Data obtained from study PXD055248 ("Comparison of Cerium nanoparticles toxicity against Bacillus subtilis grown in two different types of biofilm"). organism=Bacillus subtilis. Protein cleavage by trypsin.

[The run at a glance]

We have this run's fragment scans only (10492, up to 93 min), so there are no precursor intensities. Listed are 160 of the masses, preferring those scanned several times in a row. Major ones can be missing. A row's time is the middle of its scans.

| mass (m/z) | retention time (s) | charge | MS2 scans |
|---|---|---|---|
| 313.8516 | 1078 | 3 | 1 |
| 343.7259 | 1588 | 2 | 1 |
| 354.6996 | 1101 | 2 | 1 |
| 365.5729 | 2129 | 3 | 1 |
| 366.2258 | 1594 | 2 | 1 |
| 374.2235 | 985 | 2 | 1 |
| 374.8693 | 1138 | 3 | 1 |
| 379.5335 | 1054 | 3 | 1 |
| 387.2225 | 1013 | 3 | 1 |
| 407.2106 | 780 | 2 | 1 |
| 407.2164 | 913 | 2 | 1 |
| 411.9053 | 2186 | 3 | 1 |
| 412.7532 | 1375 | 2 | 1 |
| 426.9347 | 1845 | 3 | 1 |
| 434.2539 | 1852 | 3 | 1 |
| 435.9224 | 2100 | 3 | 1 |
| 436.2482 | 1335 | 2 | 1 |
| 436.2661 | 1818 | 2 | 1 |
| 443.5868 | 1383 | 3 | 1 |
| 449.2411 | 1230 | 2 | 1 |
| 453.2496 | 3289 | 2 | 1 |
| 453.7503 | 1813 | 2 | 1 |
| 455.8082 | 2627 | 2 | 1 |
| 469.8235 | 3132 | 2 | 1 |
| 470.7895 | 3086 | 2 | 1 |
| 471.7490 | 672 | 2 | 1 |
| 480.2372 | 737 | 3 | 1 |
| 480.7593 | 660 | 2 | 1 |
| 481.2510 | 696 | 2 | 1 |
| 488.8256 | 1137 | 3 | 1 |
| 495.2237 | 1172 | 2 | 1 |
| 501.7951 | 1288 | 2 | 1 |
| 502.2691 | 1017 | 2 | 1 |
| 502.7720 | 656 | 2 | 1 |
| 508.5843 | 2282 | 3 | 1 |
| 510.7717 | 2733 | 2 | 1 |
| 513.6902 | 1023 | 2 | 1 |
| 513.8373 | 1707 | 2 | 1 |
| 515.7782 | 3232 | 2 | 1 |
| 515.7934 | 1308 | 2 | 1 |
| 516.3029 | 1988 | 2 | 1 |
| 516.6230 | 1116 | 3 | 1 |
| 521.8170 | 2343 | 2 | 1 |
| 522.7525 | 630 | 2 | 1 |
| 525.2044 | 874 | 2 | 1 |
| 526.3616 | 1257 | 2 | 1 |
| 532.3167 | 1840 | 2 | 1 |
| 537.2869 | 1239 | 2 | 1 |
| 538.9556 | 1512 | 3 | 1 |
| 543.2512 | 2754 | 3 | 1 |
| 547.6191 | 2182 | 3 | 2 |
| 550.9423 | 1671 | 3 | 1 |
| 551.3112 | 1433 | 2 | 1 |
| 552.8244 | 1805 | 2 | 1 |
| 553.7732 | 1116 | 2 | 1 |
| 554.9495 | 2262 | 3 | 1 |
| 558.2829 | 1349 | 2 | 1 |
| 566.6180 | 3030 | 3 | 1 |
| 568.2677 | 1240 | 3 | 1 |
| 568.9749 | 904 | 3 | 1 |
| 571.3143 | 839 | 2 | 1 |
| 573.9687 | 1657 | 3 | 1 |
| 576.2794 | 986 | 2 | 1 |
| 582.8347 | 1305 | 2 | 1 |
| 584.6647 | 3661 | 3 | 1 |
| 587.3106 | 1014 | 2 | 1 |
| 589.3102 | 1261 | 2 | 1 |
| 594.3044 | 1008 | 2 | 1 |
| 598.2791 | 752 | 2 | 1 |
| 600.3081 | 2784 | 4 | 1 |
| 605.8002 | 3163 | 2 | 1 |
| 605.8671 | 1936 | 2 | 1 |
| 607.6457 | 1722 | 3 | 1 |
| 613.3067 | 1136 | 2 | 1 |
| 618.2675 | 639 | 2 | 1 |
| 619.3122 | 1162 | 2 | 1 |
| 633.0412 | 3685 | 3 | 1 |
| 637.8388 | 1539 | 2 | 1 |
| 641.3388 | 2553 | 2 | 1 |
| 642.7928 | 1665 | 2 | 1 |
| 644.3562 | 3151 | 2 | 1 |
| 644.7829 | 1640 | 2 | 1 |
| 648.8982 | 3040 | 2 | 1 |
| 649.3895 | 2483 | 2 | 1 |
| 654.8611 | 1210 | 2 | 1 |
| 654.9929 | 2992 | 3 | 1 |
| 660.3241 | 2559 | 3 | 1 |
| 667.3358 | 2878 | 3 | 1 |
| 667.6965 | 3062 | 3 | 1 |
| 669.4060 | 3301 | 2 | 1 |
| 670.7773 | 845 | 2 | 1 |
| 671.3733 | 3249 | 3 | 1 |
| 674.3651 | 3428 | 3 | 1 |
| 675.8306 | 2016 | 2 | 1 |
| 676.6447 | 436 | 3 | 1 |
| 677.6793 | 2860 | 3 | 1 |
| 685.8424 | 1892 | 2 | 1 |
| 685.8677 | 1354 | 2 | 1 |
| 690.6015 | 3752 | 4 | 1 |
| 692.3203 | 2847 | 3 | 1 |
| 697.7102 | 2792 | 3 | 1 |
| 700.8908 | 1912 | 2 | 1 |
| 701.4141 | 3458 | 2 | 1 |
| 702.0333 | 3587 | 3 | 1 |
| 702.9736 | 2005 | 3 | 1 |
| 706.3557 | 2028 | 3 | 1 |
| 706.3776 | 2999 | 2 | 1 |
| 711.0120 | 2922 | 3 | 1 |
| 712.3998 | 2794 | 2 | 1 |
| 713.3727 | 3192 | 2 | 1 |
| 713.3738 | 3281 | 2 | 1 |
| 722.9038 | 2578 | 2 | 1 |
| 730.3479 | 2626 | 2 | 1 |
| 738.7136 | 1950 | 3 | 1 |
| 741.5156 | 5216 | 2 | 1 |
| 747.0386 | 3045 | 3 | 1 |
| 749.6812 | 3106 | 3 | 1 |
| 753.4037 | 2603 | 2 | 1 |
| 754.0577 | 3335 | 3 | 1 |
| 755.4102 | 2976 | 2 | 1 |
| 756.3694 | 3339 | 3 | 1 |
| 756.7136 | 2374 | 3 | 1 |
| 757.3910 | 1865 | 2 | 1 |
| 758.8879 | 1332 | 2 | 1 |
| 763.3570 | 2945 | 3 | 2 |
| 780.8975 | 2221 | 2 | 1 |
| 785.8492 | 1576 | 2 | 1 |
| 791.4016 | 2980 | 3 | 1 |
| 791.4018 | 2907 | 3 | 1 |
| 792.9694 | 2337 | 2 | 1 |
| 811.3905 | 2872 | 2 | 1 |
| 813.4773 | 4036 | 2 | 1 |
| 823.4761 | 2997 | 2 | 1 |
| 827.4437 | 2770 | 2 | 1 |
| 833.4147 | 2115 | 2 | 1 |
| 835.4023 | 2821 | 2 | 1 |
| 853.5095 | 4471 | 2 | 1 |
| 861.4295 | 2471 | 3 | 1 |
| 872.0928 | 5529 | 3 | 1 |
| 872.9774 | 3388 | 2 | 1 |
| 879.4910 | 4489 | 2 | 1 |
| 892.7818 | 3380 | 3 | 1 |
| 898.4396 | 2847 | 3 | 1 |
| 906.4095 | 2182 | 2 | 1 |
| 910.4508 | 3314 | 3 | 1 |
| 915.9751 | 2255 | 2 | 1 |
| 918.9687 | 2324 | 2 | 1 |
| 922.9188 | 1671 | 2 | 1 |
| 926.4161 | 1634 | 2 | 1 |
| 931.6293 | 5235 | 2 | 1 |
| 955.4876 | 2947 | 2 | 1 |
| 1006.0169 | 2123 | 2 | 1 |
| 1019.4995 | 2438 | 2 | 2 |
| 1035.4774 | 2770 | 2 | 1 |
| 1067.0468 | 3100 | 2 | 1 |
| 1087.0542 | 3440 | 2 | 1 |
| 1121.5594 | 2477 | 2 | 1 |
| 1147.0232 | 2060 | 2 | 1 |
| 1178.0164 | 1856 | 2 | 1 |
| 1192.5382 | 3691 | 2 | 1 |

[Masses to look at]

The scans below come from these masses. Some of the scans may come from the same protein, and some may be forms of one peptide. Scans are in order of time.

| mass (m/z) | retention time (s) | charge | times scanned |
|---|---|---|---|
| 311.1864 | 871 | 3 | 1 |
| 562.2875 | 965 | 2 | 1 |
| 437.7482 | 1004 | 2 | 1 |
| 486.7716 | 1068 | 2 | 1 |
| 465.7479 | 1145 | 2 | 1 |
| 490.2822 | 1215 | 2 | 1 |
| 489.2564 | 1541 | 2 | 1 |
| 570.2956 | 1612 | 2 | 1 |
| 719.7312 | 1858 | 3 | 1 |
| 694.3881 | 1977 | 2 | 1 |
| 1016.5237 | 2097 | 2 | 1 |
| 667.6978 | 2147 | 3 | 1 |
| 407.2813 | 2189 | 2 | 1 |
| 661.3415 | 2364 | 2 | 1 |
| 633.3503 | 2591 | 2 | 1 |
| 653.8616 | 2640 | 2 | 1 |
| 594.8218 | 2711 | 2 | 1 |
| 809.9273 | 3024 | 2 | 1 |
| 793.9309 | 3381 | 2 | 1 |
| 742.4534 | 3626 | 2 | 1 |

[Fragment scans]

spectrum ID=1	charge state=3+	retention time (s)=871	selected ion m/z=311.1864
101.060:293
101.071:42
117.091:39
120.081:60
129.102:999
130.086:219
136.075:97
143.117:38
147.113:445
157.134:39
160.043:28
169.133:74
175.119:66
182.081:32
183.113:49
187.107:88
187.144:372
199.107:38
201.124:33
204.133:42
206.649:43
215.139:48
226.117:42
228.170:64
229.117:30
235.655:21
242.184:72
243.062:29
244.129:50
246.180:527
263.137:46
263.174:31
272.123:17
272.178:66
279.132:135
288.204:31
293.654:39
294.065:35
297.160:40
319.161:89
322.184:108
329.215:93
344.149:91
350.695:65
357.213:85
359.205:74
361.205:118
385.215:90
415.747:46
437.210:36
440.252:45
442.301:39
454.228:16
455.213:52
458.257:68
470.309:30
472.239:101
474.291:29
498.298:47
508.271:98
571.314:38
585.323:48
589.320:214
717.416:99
Suggested sequence: TLKDIDVK
Chance of being right: 99%
Close rivals: none close
Protein: Phosphoglycerate kinase (pgk, P40924)
Matched peaks: y_1 147.113; y_2 246.180; y_3 361.205; y_4 474.291; y_5 589.320; y_6 717.416; y_6^2 359.205; y_7^2 415.747; b_2 215.139; b_4 458.257; y_1-18 129.102; y_1-17 130.086; y_2-18 228.170; y_5-18 571.314; y_6-17^2 350.695; b_4-18 440.252; a_2 187.144; int LKD 357.213; int KDID 472.239

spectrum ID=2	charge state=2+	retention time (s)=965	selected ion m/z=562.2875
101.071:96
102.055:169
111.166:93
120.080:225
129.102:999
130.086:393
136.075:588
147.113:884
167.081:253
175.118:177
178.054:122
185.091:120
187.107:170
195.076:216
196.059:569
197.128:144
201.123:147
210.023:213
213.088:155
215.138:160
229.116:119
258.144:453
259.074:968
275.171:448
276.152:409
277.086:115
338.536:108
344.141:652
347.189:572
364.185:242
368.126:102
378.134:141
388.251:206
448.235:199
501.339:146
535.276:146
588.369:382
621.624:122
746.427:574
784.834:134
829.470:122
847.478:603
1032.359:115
Suggested sequence: EM[Oxidation]TGTSLIQK
Chance of being right: 99%
Close rivals: none close
Protein: 2,3-bisphosphoglycerate-independent phosphoglycerate mutase (gpmI, P39773)
Matched peaks: y_1 147.113; y_2 275.171; y_3 388.251; y_4 501.339; y_5 588.369; y_7 746.427; y_8 847.478; b_2 277.086; b_3 378.134; y_1-18 129.102; y_1-17 130.086; y_2-17 258.144; y_8-18 829.470; b_2-64 213.088; b_2-18 259.074; a_1 102.055; int SL 201.123; Imm-Q 101.071

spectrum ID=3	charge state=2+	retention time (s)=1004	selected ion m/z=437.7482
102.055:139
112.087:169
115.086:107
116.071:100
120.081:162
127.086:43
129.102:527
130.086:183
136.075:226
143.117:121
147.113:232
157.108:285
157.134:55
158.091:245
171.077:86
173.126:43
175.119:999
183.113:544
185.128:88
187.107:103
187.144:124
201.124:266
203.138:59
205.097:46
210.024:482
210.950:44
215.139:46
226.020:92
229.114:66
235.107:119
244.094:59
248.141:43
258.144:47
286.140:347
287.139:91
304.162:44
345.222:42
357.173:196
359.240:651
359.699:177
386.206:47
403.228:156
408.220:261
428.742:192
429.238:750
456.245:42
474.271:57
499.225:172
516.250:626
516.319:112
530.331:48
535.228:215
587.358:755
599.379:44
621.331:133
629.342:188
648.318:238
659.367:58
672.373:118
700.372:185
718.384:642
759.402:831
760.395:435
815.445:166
Suggested sequence: RPFDIAR
Chance of being right: 99%
Close rivals: none close
Protein: Laccase (cotA, P07788)
Matched peaks: y_1 175.119; y_3 359.240; y_4 474.271; y_5 621.331; y_6 718.384; y_6^2 359.699; b_4 516.250; b_5 629.342; b_6 700.372; y_1-18 157.108; y_1-17 158.091; b_4-17 499.225; precursor-18^2 428.742; precursor-17^2 429.238; Imm-R-17 112.087; Imm-F 120.081

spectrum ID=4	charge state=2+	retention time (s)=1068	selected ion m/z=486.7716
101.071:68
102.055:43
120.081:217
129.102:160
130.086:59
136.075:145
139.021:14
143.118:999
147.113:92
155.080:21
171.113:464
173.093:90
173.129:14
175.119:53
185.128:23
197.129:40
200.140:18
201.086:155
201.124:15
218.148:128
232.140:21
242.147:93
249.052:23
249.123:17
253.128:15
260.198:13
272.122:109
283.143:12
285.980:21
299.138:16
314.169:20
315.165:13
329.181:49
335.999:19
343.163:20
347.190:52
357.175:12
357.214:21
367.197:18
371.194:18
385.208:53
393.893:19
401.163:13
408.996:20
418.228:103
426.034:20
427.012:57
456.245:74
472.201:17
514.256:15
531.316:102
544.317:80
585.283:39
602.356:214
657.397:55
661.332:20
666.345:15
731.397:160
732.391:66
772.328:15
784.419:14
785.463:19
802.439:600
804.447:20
Suggested sequence: AVAEALAEAK
Chance of being right: 99%
Close rivals: none close
Protein: Phosphoglycerate kinase (pgk, P40924)
Matched peaks: y_1 147.113; y_2 218.148; y_3 347.190; y_4 418.228; y_5 531.316; y_6 602.356; y_7 731.397; y_8 802.439; b_2 171.113; b_3 242.147; b_4 371.194; y_1-18 129.102; y_1-17 130.086; y_2-18 200.140; y_2-17 201.124; y_3-18 329.181; y_8-18 784.419; a_2 143.118; int AE-28 173.093; int AL 185.128; int AE 201.086; int EAL 314.169; int AEAL 385.208; Imm-E 102.055

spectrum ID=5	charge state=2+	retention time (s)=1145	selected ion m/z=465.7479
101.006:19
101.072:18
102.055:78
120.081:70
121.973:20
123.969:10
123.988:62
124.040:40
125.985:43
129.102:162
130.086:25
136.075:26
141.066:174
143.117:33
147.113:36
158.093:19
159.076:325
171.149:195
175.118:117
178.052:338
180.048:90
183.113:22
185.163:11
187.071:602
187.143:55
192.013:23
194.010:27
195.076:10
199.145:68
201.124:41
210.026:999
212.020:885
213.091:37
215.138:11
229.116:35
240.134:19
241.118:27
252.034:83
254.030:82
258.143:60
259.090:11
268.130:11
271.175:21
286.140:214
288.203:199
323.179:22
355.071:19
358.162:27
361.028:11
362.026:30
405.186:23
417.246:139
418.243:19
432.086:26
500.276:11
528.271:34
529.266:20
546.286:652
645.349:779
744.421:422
Suggested sequence: GEVVEELR
Chance of being right: 99%
Close rivals: none close
Protein: Phosphoglycerate kinase (pgk, P40924)
Matched peaks: y_1 175.118; y_2 288.203; y_3 417.246; y_4 546.286; y_5 645.349; y_5^2 323.179; y_6 744.421; b_2 187.071; b_3 286.140; y_1-17 158.093; y_2-17 271.175; y_4-18 528.271; y_4-17 529.266; b_3-18 268.130; a_2 159.076; a_3 258.143; int VV-28 171.149; int VV 199.145; int EV-28 201.124; int EV 229.116; int EE 259.090; int VEE 358.162; Imm-E 102.055

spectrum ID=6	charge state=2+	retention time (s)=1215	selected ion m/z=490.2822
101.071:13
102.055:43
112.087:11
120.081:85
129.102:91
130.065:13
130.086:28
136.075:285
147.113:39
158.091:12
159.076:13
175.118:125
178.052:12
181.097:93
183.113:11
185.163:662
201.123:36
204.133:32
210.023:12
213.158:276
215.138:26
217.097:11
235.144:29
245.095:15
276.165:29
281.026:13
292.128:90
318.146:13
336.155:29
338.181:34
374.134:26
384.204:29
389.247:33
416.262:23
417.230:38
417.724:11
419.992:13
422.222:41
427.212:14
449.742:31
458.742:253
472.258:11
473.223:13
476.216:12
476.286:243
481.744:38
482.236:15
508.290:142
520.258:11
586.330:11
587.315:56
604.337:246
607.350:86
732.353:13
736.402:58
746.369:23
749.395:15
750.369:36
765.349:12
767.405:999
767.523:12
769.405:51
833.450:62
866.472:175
Suggested sequence: IVYQSLTR
Chance of being right: 99%
Close rivals: none close
Protein: 2,3-bisphosphoglycerate-independent phosphoglycerate mutase (gpmI, P39773)
Matched peaks: y_1 175.118; y_2 276.165; y_3 389.247; y_4 476.286; y_5 604.337; y_6 767.405; y_6^2 384.204; y_7 866.472; b_2 213.158; y_1-17 158.091; y_5-18 586.330; y_5-17 587.315; y_6-18 749.395; y_6-17 750.369; a_2 185.163; int SL-18 183.113; int SL 201.123; int LT 215.138; int YQ 292.128; Imm-Q 101.071; Imm-R-17 112.087; Imm-Y 136.075

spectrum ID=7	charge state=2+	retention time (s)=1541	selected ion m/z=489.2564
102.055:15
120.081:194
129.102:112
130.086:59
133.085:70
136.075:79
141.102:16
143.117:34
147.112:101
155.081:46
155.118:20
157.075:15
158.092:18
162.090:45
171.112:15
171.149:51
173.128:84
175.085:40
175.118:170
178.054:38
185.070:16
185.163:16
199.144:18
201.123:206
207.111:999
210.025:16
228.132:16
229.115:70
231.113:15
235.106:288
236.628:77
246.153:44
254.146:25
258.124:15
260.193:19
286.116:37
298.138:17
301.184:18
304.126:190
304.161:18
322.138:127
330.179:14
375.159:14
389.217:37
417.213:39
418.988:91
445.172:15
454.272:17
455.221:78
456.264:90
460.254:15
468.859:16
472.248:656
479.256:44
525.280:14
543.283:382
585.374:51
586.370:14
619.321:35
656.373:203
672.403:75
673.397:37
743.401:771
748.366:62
Suggested sequence: SFSLAPAER
Chance of being right: 65%
Close rivals: SFSIAPAER [30%]
The sequence fits with Ile and with Leu.
Protein: Laccase (cotA, P07788)
Matched peaks for the first candidate: y_1 175.118; y_2 304.161; y_4 472.248; y_4^2 236.628; y_5 543.283; y_6 656.373; y_7 743.401; b_2 235.106; b_3 322.138; y_1-17 158.092; y_4-17 455.221; y_5-18 525.280; b_3-18 304.126; b_4-18 417.213; a_2 207.111; int SL-28 173.128; int SL 201.123; int PAE 298.138; Imm-E 102.055; Imm-F 120.081

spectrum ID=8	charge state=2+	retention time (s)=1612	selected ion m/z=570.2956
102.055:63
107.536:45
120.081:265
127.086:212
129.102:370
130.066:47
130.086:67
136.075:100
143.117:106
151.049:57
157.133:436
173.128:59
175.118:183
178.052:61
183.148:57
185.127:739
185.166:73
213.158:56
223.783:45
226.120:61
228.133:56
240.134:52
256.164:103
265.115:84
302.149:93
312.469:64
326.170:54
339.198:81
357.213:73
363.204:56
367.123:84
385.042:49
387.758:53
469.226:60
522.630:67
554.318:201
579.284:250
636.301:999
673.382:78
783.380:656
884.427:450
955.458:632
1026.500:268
Suggested sequence: IAATFGPYSGR
Chance of being right: 99%
Close rivals: none close
Protein: Laccase (cotA, P07788)
Matched peaks: y_1 175.118; y_5 579.284; y_6 636.301; y_7 783.380; y_8 884.427; y_9 955.458; y_10 1026.500; b_2 185.127; b_3 256.164; b_4 357.213; y_3-17 302.149; y_9-18^2 469.226; b_4-18 339.198; a_2 157.133; Imm-F 120.081; Imm-Y 136.075

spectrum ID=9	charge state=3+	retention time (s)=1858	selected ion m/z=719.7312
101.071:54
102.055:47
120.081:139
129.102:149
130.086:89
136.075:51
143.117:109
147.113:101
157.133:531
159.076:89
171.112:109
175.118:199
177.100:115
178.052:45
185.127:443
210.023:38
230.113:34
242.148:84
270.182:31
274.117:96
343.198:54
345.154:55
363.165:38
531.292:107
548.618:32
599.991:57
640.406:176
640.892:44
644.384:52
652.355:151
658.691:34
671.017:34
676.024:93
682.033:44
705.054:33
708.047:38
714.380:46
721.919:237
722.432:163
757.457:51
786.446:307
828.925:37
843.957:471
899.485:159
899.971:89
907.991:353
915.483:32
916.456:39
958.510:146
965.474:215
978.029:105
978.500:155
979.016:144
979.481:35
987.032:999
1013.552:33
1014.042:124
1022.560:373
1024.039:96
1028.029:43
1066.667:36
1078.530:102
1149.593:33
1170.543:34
Suggested sequence: LAGTQDEYGRPVLLLNNKR
Chance of being right: 99%
Close rivals: none close
Protein: Laccase (cotA, P07788)
Matched peaks: y_1 175.118; y_4 531.292; y_5 644.384; y_6 757.457; y_9 1066.667; y_11^2 640.406; y_12^2 721.919; y_13^2 786.446; y_14^2 843.957; y_15^2 907.991; y_16^2 958.510; y_17^2 987.032; y_18^2 1022.560; y_18^3 682.033; b_2 185.127; b_3 242.148; b_4 343.198; y_15-17^2 899.485; y_17-18^2 978.029; y_17-17^2 978.500; y_18-18^2 1013.552; y_18-17^2 1014.042; b_11-18 1170.543; a_2 157.133; int GT 159.076; int TQ 230.113; Imm-Q 101.071; Imm-E 102.055; Imm-Y 136.075

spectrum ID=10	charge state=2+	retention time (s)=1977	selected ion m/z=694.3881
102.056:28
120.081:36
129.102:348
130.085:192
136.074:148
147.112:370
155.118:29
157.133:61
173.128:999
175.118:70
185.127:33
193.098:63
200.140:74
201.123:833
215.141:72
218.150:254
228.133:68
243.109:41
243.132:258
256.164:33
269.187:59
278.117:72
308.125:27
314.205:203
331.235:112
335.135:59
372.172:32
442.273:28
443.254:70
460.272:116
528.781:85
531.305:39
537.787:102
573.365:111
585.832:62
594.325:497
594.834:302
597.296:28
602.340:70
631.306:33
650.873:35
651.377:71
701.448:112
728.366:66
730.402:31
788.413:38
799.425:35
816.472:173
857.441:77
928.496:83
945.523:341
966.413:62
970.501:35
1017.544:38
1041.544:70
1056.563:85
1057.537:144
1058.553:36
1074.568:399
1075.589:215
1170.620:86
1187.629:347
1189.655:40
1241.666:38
Suggested sequence: SLLEEDKIELAK
Chance of being right: 99%
Close rivals: none close
Protein: Phosphoglycerate kinase (pgk, P40924)
Matched peaks: y_1 147.112; y_2 218.150; y_3 331.235; y_4 460.272; y_5 573.365; y_6 701.448; y_7 816.472; y_8 945.523; y_9 1074.568; y_9^2 537.787; y_10 1187.629; y_10^2 594.325; y_11^2 650.873; b_2 201.123; b_3 314.205; b_4 443.254; b_8 928.496; b_9 1057.537; b_10 1170.620; b_11 1241.666; y_1-18 129.102; y_1-17 130.085; y_2-18 200.140; y_4-18 442.273; y_9-18 1056.563; y_9-18^2 528.781; a_2 173.128; int LA-28 157.133; int LA 185.127; int LE 243.132; Imm-E 102.056

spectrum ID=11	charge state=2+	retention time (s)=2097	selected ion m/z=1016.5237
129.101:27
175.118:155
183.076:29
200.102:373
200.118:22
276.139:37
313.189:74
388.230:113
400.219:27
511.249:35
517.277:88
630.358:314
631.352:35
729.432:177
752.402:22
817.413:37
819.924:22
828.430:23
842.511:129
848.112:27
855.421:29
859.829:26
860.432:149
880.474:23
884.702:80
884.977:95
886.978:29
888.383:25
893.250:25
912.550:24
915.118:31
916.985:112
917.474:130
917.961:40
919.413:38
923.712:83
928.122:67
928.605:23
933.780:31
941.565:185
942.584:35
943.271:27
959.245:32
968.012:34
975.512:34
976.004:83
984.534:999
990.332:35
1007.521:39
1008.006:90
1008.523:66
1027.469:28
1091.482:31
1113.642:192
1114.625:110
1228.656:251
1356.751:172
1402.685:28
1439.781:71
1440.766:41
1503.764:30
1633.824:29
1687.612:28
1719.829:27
Suggested sequence: AQISEM[Oxidation]KDGDVLVLENVR
Chance of being right: 99%
Close rivals: none close
Protein: Phosphoglycerate kinase (pgk, P40924)
Matched peaks: y_1 175.118; y_3 388.230; y_4 517.277; y_5 630.358; y_6 729.432; y_7 842.511; y_8 941.565; y_10 1113.642; y_11 1228.656; y_12 1356.751; y_13 1503.764; y_13^2 752.402; y_15 1719.829; y_15^2 860.432; y_16^2 916.985; b_2 200.102; b_3 313.189; b_4 400.219; b_8 919.413; b_10 1091.482; b_13 1402.685; y_13-64 1439.781; y_15-64^2 828.430; y_16-64^2 884.977; b_2-17 183.076; b_5-18 511.249; b_8-64 855.421; b_10-64 1027.469; precursor-18^2 1007.521; precursor-17^2 1008.006; int M[Oxidation]K 276.139

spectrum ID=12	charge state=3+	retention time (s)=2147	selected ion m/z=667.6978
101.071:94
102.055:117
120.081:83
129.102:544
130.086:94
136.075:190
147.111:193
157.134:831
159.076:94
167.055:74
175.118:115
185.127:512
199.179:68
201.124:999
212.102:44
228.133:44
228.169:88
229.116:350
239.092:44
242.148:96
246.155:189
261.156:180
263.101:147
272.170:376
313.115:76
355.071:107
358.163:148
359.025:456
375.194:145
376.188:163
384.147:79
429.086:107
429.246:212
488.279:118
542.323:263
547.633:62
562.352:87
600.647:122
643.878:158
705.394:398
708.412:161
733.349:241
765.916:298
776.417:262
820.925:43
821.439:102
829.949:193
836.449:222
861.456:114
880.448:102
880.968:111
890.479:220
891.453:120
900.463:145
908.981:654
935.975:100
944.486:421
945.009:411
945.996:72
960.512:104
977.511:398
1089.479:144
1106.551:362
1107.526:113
Against scan 9, the neutral mass is about 156.10 Da lighter. Recurring here: scan 9's b_2 and b_3. Shifted by that mass, divided by the ion's charge: scan 9's y_4 to 375.194 (y_3 here), y_5 to 488.279 (y_4 here), y_11^2 to 562.352 (y_10^2 here), y_12^2 to 643.878 (y_11^2 here), y_13^2 to 708.412 (y_12^2 here).
Suggested sequence: LAGTQDEYGRPVLLLNNK
Chance of being right: 99%
Close rivals: none close
Protein: Laccase (cotA, P07788)
Matched peaks: y_1 147.111; y_2 261.156; y_3 375.194; y_4 488.279; y_10^2 562.352; y_11^2 643.878; y_12^2 708.412; y_13^2 765.916; y_14^2 829.949; y_16^2 908.981; y_17^2 944.486; b_2 185.127; b_3 242.148; y_1-18 129.102; y_1-17 130.086; y_3-17 358.163; y_14-18^2 820.925; y_14-17^2 821.439; y_16-17^2 900.463; y_17-17^2 935.975; a_2 157.134; Imm-Q 101.071; Imm-E 102.055; Imm-Y 136.075

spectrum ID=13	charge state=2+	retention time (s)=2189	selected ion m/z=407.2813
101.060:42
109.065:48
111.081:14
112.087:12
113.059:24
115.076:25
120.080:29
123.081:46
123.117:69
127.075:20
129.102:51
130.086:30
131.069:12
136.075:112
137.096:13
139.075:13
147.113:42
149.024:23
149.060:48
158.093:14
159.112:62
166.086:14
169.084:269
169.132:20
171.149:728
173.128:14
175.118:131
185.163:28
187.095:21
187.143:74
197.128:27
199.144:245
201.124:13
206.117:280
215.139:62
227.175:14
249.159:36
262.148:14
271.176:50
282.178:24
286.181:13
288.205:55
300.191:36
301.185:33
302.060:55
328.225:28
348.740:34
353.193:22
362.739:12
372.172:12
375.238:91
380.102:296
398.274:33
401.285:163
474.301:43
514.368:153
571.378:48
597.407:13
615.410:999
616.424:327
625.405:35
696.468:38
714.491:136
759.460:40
Suggested sequence: VVTLILR
Chance of being right: 99%
Close rivals: none close
Protein: L-cystine uptake protein TcyP (tcyP, P54596)
Matched peaks: y_1 175.118; y_2 288.205; y_3 401.285; y_4 514.368; y_5 615.410; y_6 714.491; b_2 199.144; b_3 300.191; y_1-17 158.093; y_2-17 271.176; y_5-18 597.407; y_6-18 696.468; y_6-18^2 348.740; b_3-18 282.178; a_2 171.149; precursor-18^2 398.274; int VT-28 173.128; int TL-28 187.143; int TL-18 197.128; int VT 201.124; int TL 215.139; int LI 227.175; Imm-R-17 112.087

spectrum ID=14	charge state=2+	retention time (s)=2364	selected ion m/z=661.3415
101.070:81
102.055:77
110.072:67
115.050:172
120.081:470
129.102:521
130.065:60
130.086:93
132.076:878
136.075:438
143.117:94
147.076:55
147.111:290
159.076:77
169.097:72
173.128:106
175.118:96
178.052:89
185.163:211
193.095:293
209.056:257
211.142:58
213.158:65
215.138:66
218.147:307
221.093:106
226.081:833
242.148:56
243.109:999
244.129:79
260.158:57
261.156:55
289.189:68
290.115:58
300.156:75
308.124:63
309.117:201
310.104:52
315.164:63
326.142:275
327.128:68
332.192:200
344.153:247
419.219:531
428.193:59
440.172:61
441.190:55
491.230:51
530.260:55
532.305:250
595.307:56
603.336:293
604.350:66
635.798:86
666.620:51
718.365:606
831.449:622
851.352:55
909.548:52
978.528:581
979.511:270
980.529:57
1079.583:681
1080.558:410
Suggested sequence: NQTFLDAISNAK
Chance of being right: 99%
Close rivals: none close
Protein: 2,3-bisphosphoglycerate-independent phosphoglycerate mutase (gpmI, P39773)
Matched peaks: y_1 147.111; y_2 218.147; y_3 332.192; y_4 419.219; y_5 532.305; y_6 603.336; y_7 718.365; y_8 831.449; y_9 978.528; y_10 1079.583; b_2 243.109; b_3 344.153; b_4 491.230; y_1-18 129.102; y_1-17 130.086; y_3-17 315.164; y_11-18^2 595.307; b_2-17 226.081; b_3-18 326.142; b_3-17 327.128; int FL 261.156; Imm-Q 101.070; Imm-F 120.081

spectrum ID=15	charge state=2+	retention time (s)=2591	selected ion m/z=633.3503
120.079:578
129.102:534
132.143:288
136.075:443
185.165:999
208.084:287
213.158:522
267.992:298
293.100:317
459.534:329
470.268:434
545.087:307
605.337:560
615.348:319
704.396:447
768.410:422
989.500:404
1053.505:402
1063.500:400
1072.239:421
Suggested sequence: LVDAVYAIVM[Oxidation]R
Chance of being right: 65%
Close rivals: none close
Protein: L-cystine uptake protein TcyP (tcyP, P54596), if the peptide is right
Matched peaks: y_5 605.337; y_6 768.410; b_2 213.158; a_2 185.165; Imm-Y 136.075

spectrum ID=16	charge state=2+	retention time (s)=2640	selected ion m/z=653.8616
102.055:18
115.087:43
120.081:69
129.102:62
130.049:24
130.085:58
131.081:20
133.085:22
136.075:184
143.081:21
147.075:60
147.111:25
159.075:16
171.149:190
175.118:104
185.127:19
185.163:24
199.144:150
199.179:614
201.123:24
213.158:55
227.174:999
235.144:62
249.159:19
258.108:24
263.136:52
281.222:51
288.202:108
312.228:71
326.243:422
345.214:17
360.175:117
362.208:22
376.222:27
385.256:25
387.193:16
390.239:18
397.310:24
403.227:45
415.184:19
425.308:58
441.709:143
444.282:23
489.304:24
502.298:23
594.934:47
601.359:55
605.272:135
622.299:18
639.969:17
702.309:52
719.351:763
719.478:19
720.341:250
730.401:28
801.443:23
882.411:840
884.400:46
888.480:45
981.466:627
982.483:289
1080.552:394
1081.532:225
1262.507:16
Suggested sequence: no peptide assigned

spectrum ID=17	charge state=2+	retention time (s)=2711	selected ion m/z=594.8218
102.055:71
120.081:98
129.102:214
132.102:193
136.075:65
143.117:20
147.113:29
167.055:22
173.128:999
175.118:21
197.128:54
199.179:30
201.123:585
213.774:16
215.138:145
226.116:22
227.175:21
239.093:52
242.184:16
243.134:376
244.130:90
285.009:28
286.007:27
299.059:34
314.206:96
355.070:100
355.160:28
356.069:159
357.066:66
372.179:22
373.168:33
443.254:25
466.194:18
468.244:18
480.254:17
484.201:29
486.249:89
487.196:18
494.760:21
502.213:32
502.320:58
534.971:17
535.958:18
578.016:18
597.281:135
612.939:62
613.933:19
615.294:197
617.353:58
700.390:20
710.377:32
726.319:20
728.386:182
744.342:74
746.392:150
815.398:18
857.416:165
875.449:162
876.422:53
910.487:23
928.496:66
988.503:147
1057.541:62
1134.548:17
Relative to scan 10, the neutral mass is about 199.13 Da lighter. The peaks in common include scan 10's b_2, b_3, b_4, b_8 and b_9. Moved by the same mass: scan 10's y_3 to 132.102 (y_1 here), y_6 to 502.320 (y_4 here), y_7 to 617.353 (y_5 here), y_8 to 746.392 (y_6 here), y_9 to 875.449 (y_7 here).
Suggested sequence: SLLEEDKIEL
Chance of being right: 99%
Close rivals: none close
Protein: Phosphoglycerate kinase (pgk, P40924)
Matched peaks: y_1 132.102; y_4 502.320; y_5 617.353; y_6 746.392; y_7 875.449; y_8 988.503; y_8^2 494.760; b_2 201.123; b_3 314.206; b_4 443.254; b_8 928.496; b_9 1057.541; y_2-18 243.134; y_6-18 728.386; y_7-18 857.416; y_8-17^2 486.249; b_8-18 910.487; a_2 173.128; int LL-28 199.179; int LL 227.175; int KI 242.184; int DK 244.130; int EDK-18 355.160; int LEE 372.179; int EDK 373.168; int EEDK 502.213; Imm-E 102.055

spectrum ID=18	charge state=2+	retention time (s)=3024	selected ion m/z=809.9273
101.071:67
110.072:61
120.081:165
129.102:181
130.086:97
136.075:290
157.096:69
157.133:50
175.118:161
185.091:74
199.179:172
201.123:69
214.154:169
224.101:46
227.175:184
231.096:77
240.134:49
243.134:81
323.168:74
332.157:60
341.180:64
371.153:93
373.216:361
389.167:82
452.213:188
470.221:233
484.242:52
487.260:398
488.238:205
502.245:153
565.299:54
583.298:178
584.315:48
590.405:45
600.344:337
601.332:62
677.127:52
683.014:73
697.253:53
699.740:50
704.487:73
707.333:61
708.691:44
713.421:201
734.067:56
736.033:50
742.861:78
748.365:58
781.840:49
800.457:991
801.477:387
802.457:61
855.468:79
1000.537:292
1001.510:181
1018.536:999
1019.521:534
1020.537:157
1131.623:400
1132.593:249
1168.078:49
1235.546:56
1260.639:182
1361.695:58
Suggested sequence: VGTTEIW[Dioxidation]SIINPTR
Chance of being right: 90%
Close rivals: none close
Protein: Laccase (cotA, P07788)
Matched peaks: y_1 175.118; y_3 373.216; y_4 487.260; y_5 600.344; y_6 713.421; y_7 800.457; y_8 1018.536; y_9 1131.623; y_10 1260.639; y_11 1361.695; b_2 157.096; b_5 488.238; b_9 1019.521; b_10 1132.593; y_8-18 1000.537; b_3-18 240.134; b_4-18 341.180; b_5-18 470.221; b_6-18 583.298; b_9-18 1001.510; a_2 129.102; int II-28 199.179; int SI 201.123; int II 227.175; int TE 231.096; int EI 243.134; int IW[Dioxidation] 332.157; int GTTE 389.167

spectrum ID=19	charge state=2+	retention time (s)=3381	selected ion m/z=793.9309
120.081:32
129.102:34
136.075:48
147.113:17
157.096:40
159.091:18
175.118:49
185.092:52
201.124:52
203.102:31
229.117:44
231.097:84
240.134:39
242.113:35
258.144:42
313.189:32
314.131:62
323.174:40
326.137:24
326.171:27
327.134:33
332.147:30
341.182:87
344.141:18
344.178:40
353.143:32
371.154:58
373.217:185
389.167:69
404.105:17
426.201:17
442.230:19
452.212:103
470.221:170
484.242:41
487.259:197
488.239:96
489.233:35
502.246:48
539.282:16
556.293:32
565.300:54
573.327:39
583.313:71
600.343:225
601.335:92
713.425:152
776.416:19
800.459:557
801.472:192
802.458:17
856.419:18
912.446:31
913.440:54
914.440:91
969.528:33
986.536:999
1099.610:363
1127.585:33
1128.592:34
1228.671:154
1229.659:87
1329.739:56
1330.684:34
Compared with scan 18, the neutral mass is about 31.99 Da lighter. Shared peaks include that scan's b_2, b_5, y_1, y_3, y_4, y_5, y_6 and y_7. Shifted by that mass: that scan's y_8 to 986.536, y_9 to 1099.610, y_10 to 1228.671.
Suggested sequence: VGTTEIWSIINPTR
Chance of being right: 99%
Close rivals: none close
Protein: Laccase (cotA, P07788)
Matched peaks: y_1 175.118; y_3 373.217; y_4 487.259; y_5 600.343; y_6 713.425; y_7 800.459; y_8 986.536; y_9 1099.610; y_10 1228.671; b_2 157.096; b_3 258.144; b_5 488.239; b_3-18 240.134; b_4-18 341.182; b_5-18 470.221; b_6-18 583.313; b_8-18 856.419; a_2 129.102; int TT-18 185.092; int SI 201.124; int TT 203.102; int TE 231.097; int TEI-18 326.171; int TEI 344.178; int GTTE 389.167; Imm-W 159.091

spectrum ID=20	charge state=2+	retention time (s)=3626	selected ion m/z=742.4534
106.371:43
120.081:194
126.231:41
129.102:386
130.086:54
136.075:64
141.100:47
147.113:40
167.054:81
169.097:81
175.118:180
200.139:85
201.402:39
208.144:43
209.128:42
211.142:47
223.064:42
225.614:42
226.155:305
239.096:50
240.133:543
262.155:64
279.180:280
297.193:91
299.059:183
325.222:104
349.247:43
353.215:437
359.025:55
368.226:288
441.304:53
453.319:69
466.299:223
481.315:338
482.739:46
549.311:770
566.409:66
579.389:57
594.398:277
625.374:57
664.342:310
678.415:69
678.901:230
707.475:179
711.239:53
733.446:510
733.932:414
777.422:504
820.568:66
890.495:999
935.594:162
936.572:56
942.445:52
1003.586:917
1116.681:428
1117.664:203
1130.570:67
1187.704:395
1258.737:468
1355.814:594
Suggested sequence: KPAALIILDGFGLR
Chance of being right: 99%
Close rivals: none close
Protein: 2,3-bisphosphoglycerate-independent phosphoglycerate mutase (gpmI, P39773)
Matched peaks: y_1 175.118; y_5 549.311; y_6 664.342; y_7 777.422; y_8 890.495; y_9 1003.586; y_10 1116.681; y_11 1187.704; y_12 1258.737; y_13 1355.814; y_13^2 678.415; b_2 226.155; b_3 297.193; b_4 368.226; b_5 481.315; b_6 594.398; b_7 707.475; b_8 820.568; b_9 935.594; b_2-18 208.144; b_2-17 209.128; b_3-18 279.180; a_5 453.319; precursor-18^2 733.446; precursor-17^2 733.932; int PA-28 141.100; int PA 169.097; int PAA 240.133; int PAAL 353.215; int PAALI 466.299; int PAALII 579.389; Imm-F 120.081

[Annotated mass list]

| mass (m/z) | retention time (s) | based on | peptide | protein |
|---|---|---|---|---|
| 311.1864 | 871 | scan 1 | TLKDIDVK | pgk |
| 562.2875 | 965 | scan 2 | EM[Oxidation]TGTSLIQK | gpmI |
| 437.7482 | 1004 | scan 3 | RPFDIAR | cotA |
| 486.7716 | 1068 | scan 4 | AVAEALAEAK | pgk |
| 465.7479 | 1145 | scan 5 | GEVVEELR | pgk |
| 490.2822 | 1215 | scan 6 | IVYQSLTR | gpmI |
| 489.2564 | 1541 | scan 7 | SFSLAPAER (I or L uncertain) | cotA |
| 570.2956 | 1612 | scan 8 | IAATFGPYSGR | cotA |
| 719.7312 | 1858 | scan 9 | LAGTQDEYGRPVLLLNNKR | cotA |
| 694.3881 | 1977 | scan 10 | SLLEEDKIELAK | pgk |
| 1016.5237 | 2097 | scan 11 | AQISEM[Oxidation]KDGDVLVLENVR | pgk |
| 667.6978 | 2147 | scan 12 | LAGTQDEYGRPVLLLNNK | cotA |
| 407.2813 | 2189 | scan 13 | VVTLILR | tcyP |
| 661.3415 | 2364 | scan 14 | NQTFLDAISNAK | gpmI |
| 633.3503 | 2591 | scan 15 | LVDAVYAIVM[Oxidation]R (uncertain) | tcyP, if the peptide is right |
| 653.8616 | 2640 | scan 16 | unlabelled | - |
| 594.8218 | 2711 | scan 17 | SLLEEDKIEL | pgk |
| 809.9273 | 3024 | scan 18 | VGTTEIW[Dioxidation]SIINPTR | cotA |
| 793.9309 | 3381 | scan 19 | VGTTEIWSIINPTR | cotA |
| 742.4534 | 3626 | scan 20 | KPAALIILDGFGLR | gpmI |

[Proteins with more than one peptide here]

- Scans 1, 4, 5, 10, 11 and 17: 6 peptides of Phosphoglycerate kinase (pgk, P40924). These scans cover residues 5-12, 65-72, 101-118, 236-247 and 333-342 of its 394 residues.
- Scans 2, 6, 14 and 20: 4 peptides of 2,3-bisphosphoglycerate-independent phosphoglycerate mutase (gpmI, P39773). These scans cover residues 4-17, 74-81, 94-105 and 502-511 of its 511 residues.
- Scans 3, 7, 8, 9, 12, 18 and 19: 6 peptides of Laccase (cotA, P07788). These scans cover residues 291-299, 374-392, 403-416, 434-440 and 477-487 of its 513 residues.